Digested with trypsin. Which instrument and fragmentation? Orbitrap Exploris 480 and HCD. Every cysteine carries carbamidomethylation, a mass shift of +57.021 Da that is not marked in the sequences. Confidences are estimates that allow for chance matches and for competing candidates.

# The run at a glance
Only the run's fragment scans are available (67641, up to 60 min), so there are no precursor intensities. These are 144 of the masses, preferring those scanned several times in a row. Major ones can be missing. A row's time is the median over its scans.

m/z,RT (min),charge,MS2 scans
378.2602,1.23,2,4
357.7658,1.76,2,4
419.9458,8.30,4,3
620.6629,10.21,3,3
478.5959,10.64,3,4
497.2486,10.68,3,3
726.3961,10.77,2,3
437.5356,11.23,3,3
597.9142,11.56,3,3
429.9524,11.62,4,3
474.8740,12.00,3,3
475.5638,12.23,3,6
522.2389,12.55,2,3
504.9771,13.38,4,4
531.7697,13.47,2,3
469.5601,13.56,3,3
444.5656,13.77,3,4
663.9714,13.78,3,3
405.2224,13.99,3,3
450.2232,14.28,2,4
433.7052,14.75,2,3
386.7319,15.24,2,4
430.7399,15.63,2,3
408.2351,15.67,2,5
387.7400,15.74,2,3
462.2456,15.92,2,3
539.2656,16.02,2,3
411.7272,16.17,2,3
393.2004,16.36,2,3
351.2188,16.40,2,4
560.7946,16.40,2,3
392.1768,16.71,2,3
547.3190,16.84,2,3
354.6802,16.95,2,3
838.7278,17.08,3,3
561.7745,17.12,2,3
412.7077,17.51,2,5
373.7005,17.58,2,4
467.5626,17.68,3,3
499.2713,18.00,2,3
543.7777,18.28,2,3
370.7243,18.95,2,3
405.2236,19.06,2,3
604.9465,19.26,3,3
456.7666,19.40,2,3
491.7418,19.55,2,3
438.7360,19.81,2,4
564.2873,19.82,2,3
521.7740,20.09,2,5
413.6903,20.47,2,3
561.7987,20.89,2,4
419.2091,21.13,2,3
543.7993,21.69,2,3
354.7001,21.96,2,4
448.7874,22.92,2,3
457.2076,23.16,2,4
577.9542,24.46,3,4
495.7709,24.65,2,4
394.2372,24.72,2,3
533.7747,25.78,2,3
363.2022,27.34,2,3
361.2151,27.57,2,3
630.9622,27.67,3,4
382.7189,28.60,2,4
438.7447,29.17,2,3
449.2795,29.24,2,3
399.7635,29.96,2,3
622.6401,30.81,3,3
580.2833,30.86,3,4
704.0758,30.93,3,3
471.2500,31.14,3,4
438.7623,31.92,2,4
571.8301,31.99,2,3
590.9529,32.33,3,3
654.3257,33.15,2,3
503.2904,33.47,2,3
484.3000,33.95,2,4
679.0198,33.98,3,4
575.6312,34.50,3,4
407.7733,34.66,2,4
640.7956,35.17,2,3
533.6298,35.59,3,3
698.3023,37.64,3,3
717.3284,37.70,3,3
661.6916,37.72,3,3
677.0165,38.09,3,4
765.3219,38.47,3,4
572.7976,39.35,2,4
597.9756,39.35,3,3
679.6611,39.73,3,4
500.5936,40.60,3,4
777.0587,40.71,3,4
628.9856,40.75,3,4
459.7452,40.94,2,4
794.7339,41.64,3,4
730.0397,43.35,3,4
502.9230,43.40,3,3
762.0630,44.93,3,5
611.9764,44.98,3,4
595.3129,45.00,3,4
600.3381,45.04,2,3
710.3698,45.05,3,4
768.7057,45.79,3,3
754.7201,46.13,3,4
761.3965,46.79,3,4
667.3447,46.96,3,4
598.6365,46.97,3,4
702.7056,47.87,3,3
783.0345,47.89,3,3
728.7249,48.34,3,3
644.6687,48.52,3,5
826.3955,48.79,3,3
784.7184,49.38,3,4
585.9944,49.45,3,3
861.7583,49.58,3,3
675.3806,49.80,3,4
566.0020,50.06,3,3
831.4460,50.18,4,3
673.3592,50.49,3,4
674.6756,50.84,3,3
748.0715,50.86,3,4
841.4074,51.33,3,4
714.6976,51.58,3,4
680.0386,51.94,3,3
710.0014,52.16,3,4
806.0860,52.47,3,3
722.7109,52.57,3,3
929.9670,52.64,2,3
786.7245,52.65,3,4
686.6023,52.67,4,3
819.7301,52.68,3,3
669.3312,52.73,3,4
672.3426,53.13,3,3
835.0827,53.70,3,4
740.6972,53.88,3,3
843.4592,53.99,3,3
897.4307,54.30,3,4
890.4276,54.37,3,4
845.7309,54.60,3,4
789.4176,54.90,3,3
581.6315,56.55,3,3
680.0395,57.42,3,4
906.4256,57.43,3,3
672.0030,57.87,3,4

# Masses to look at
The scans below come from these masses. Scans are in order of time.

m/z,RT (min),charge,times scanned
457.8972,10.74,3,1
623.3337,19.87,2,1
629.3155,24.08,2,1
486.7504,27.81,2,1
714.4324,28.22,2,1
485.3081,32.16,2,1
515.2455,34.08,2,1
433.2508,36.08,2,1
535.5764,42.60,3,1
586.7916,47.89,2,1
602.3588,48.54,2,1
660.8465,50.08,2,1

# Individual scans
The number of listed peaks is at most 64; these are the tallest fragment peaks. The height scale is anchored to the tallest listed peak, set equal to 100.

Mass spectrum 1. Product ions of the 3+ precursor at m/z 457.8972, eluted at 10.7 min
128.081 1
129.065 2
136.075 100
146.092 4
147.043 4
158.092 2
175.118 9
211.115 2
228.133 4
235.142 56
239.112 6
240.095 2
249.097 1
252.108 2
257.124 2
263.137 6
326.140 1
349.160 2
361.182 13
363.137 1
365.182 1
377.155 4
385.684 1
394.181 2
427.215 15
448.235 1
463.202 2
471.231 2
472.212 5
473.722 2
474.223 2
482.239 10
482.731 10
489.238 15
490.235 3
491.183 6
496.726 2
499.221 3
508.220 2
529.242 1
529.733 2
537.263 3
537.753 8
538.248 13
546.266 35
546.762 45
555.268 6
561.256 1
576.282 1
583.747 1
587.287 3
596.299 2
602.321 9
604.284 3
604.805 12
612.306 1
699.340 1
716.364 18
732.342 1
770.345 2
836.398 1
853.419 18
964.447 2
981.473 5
Top candidate: YVQQHNIQGER
Match probability: 0.99
Marked peaks: [(175.12, "y1"), (361.18, "y3"), (489.24, "y4"), (602.32, "y5"), (716.36, "y6"), (853.42, "y7"), (427.22, "y7++"), (981.47, "y8"), (555.27, "y9++"), (604.81, "y10++"), (263.14, "b2"), (385.68, "b6++"), (158.09, "y1-NH3"), (471.23, "y4-H2O"), (472.21, "y4-NH3"), (699.34, "y6-NH3"), (836.40, "y7-NH3"), (964.45, "y8-NH3"), (482.24, "y8-H2O++"), (482.73, "y8-NH3++"), (546.27, "y9-H2O++"), (546.76, "y9-NH3++"), (235.14, "a2"), (228.13, "int VQ"), (252.11, "int HN"), (257.12, "int QQ"), (394.18, "int QQH"), (508.22, "int QQHN"), (136.08, "immonium Y")]

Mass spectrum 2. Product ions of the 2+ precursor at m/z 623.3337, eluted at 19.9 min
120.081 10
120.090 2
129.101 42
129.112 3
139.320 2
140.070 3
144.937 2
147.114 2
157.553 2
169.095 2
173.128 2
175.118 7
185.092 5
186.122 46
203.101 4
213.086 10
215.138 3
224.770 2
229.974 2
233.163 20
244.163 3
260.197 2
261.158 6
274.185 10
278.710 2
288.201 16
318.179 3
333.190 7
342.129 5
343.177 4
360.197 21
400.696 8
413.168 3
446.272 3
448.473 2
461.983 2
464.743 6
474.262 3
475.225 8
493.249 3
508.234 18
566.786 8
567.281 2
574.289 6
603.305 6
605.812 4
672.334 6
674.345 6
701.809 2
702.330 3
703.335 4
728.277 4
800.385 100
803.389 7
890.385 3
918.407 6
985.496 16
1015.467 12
Top candidate: LFGKPEVN[Deamidated]GQR
Match probability: 0.99
Marked peaks: [(175.12, "y1"), (360.20, "y3"), (475.23, "y4"), (574.29, "y5"), (703.34, "y6"), (800.39, "y7"), (400.70, "y7++"), (464.74, "y8++"), (985.50, "y9"), (493.25, "y9++"), (566.79, "y10++"), (261.16, "b2"), (318.18, "b3"), (446.27, "b4"), (233.16, "a2"), (186.12, "int GK"), (333.19, "int FGK"), (120.08, "immonium F"), (129.11, "immonium R")]

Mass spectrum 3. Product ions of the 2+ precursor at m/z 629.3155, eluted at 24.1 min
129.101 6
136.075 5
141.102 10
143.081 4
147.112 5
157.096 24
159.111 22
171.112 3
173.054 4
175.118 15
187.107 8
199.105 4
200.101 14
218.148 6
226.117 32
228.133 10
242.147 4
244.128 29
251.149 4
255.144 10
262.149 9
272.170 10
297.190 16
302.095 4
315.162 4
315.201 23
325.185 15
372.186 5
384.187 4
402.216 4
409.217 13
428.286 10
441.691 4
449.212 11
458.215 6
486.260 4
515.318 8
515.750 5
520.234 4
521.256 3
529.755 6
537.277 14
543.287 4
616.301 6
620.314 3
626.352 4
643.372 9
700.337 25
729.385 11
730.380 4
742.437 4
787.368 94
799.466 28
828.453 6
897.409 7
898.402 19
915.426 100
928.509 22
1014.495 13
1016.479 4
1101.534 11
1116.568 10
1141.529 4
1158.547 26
Top candidate: VGSVQSYQFSR
Match probability: 0.99
Marked peaks: [(175.12, "y1"), (262.15, "y2"), (409.22, "y3"), (537.28, "y4"), (700.34, "y5"), (787.37, "y6"), (915.43, "y7"), (458.22, "y7++"), (1014.50, "y8"), (1101.53, "y9"), (1158.55, "y10"), (157.10, "b2"), (244.13, "b3"), (897.41, "y7-H2O"), (898.40, "y7-NH3"), (449.21, "y7-H2O++"), (1141.53, "y10-NH3"), (226.12, "b3-H2O"), (325.19, "b4-H2O"), (129.10, "a2"), (159.11, "int SV-CO"), (187.11, "int SV"), (228.13, "int VQ"), (315.16, "int SVQ"), (372.19, "int GSVQ"), (136.08, "immonium Y")]

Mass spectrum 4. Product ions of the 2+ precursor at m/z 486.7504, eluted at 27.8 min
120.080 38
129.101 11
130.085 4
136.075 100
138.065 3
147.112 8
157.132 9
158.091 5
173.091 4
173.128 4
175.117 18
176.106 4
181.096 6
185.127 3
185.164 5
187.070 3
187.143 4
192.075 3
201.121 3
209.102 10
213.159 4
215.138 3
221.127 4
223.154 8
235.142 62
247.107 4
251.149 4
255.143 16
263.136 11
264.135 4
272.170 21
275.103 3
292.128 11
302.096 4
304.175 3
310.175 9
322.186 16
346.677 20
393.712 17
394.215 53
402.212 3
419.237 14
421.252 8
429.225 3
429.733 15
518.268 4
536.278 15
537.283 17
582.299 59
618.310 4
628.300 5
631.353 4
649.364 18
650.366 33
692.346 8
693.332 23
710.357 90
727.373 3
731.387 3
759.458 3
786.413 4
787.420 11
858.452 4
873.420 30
Top candidate: VYQYFPR
Match probability: 0.99
Marked peaks: [(175.12, "y1"), (272.17, "y2"), (419.24, "y3"), (582.30, "y4"), (710.36, "y5"), (873.42, "y6"), (263.14, "b2"), (158.09, "y1-NH3"), (255.14, "y2-NH3"), (402.21, "y3-NH3"), (693.33, "y5-NH3"), (235.14, "a2"), (292.13, "int YQ"), (120.08, "immonium F"), (136.08, "immonium Y")]

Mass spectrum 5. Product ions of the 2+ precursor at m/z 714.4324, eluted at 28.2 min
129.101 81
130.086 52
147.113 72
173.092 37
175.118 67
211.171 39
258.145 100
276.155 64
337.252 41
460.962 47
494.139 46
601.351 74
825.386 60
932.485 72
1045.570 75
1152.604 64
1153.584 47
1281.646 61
Top candidate: no reliable match

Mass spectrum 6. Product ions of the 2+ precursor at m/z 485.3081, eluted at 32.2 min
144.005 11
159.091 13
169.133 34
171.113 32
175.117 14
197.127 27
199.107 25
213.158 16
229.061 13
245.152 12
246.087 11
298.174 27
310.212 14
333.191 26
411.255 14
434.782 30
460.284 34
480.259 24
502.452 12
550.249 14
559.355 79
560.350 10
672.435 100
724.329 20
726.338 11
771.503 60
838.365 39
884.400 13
Top candidate: TPVLVLTAR
Match probability: 0.99
Marked peaks: [(175.12, "y1"), (460.28, "y4"), (559.36, "y5"), (672.44, "y6"), (771.50, "y7"), (434.78, "y8++"), (199.11, "b2"), (298.17, "b3"), (411.26, "b4"), (171.11, "a2"), (169.13, "int PV-CO"), (197.13, "int PV"), (213.16, "int VL"), (310.21, "int PVL")]

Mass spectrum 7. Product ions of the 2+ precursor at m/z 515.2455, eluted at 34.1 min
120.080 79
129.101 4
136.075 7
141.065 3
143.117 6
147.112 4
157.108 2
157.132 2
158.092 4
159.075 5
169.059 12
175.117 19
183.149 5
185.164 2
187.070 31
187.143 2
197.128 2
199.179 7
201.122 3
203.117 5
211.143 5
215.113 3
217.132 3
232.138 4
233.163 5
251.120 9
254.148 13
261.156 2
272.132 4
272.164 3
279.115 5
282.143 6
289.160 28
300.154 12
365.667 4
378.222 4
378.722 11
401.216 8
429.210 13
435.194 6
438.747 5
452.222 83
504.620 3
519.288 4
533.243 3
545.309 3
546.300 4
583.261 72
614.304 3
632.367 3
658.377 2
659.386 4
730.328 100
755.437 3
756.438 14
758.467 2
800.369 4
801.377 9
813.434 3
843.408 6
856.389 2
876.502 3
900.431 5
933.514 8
Top candidate: EGIFMYGGR
Match probability: 0.99
Marked peaks: [(175.12, "y1"), (232.14, "y2"), (289.16, "y3"), (452.22, "y4"), (583.26, "y5"), (730.33, "y6"), (365.67, "y6++"), (843.41, "y7"), (900.43, "y8"), (187.07, "b2"), (300.15, "b3"), (157.11, "y1-H2O"), (158.09, "y1-NH3"), (215.11, "y2-NH3"), (272.13, "y3-NH3"), (435.19, "y4-NH3"), (169.06, "b2-H2O"), (282.14, "b3-H2O"), (429.21, "b4-H2O"), (159.08, "a2"), (233.16, "int IF-CO"), (251.12, "int FM-CO"), (261.16, "int IF"), (279.12, "int FM"), (120.08, "immonium F"), (136.08, "immonium Y")]

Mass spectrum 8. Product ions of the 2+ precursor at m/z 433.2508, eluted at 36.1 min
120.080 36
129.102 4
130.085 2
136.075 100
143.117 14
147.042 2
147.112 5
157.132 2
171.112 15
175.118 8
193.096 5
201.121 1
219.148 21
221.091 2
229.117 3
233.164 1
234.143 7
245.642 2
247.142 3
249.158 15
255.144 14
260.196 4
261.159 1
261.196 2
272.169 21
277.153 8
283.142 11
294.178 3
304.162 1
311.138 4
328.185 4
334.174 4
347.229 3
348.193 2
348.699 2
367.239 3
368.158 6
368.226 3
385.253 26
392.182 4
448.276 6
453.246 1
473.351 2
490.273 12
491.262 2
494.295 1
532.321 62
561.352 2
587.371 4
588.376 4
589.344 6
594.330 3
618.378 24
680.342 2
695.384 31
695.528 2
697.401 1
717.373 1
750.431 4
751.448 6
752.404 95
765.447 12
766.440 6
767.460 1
Top candidate: LGYFLPR
Match probability: 0.99
Marked peaks: [(175.12, "y1"), (272.17, "y2"), (385.25, "y3"), (532.32, "y4"), (695.38, "y5"), (348.19, "y5++"), (752.40, "y6"), (171.11, "b2"), (334.17, "b3"), (594.33, "b5"), (255.14, "y2-NH3"), (368.23, "y3-NH3"), (143.12, "a2"), (193.10, "int GY-CO"), (221.09, "int GY"), (233.16, "int FL-CO"), (261.16, "int FL"), (283.14, "int YF-CO"), (311.14, "int YF"), (368.16, "int GYF"), (120.08, "immonium F"), (136.08, "immonium Y")]

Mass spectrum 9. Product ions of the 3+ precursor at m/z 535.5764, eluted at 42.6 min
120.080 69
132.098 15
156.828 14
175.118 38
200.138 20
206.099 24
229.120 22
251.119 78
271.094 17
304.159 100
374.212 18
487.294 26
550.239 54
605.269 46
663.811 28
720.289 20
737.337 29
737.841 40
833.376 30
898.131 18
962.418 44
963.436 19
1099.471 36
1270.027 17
Top candidate: MFNIHELDWDER
Match probability: 0.99
Marked peaks: [(175.12, "y1"), (304.16, "y2"), (605.27, "y4"), (720.29, "y5"), (833.38, "y6"), (962.42, "y7"), (1099.47, "y8"), (550.24, "y8++"), (663.81, "y10++"), (737.34, "y11++"), (251.12, "a2"), (120.08, "immonium F"), (737.84, "y11++ M+1")]

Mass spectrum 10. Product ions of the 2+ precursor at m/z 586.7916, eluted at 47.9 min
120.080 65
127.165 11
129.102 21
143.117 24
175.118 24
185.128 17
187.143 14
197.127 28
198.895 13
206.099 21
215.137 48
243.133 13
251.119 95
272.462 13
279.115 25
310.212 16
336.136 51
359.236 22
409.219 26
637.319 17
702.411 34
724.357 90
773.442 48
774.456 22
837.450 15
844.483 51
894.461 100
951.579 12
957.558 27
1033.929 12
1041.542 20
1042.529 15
Top candidate: MFGISIDSFR
Match probability: 0.99
Marked peaks: [(175.12, "y1"), (409.22, "y3"), (637.32, "y5"), (724.36, "y6"), (837.45, "y7"), (894.46, "y8"), (1041.54, "y9"), (279.12, "b2"), (336.14, "b3"), (251.12, "a2"), (120.08, "immonium F")]

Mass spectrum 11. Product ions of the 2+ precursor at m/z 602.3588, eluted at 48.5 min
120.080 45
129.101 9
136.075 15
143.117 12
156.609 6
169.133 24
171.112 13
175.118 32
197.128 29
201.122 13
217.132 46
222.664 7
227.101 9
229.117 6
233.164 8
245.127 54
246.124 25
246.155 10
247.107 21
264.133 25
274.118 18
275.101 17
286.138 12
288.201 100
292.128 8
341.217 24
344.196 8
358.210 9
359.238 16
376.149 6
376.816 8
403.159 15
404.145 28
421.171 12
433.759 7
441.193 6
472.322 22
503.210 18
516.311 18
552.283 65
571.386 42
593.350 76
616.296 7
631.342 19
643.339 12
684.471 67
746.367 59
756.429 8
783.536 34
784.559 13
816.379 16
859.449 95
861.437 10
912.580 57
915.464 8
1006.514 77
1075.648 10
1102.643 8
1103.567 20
Top candidate: QYEVLVLLAR
Match probability: 0.99
Marked peaks: [(175.12, "y1"), (246.16, "y2"), (359.24, "y3"), (472.32, "y4"), (571.39, "y5"), (684.47, "y6"), (783.54, "y7"), (912.58, "y8"), (1075.65, "y9"), (292.13, "b2"), (421.17, "b3"), (274.12, "b2-H2O"), (275.10, "b2-NH3"), (403.16, "b3-H2O"), (404.15, "b3-NH3"), (503.21, "b4-NH3"), (616.30, "b5-NH3"), (264.13, "a2"), (593.35, "precursor-H2O++"), (136.08, "immonium Y")]

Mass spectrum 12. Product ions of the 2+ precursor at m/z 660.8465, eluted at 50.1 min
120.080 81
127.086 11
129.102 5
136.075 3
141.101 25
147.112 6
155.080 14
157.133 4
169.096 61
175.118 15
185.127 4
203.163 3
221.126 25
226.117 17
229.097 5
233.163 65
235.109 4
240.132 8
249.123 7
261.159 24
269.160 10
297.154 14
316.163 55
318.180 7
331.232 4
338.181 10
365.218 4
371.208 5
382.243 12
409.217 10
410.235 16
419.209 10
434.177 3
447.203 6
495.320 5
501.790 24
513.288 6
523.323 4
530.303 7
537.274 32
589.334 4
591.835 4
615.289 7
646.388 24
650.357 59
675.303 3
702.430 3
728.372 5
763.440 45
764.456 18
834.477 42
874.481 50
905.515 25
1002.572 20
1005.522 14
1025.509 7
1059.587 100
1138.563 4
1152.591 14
Top candidate: PAFMPMPAFALK
Match probability: 0.99
Marked peaks: [(147.11, "y1"), (331.23, "y3"), (646.39, "y6"), (874.48, "y8"), (1005.52, "y9"), (1152.59, "y10"), (169.10, "b2"), (316.16, "b3"), (447.20, "b4"), (675.30, "b6"), (129.10, "y1-H2O"), (141.10, "a2"), (419.21, "a4"), (615.29, "int PMPAFA"), (120.08, "immonium F")]

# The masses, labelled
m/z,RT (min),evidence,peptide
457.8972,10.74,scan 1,YVQQHNIQGER
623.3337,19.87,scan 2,LFGKPEVN[Deamidated]GQR
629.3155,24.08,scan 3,VGSVQSYQFSR
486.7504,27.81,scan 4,VYQYFPR
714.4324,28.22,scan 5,unknown
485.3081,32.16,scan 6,TPVLVLTAR
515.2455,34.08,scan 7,EGIFMYGGR
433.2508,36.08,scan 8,LGYFLPR
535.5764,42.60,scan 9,MFNIHELDWDER
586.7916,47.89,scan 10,MFGISIDSFR
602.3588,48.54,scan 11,QYEVLVLLAR
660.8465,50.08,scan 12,PAFMPMPAFALK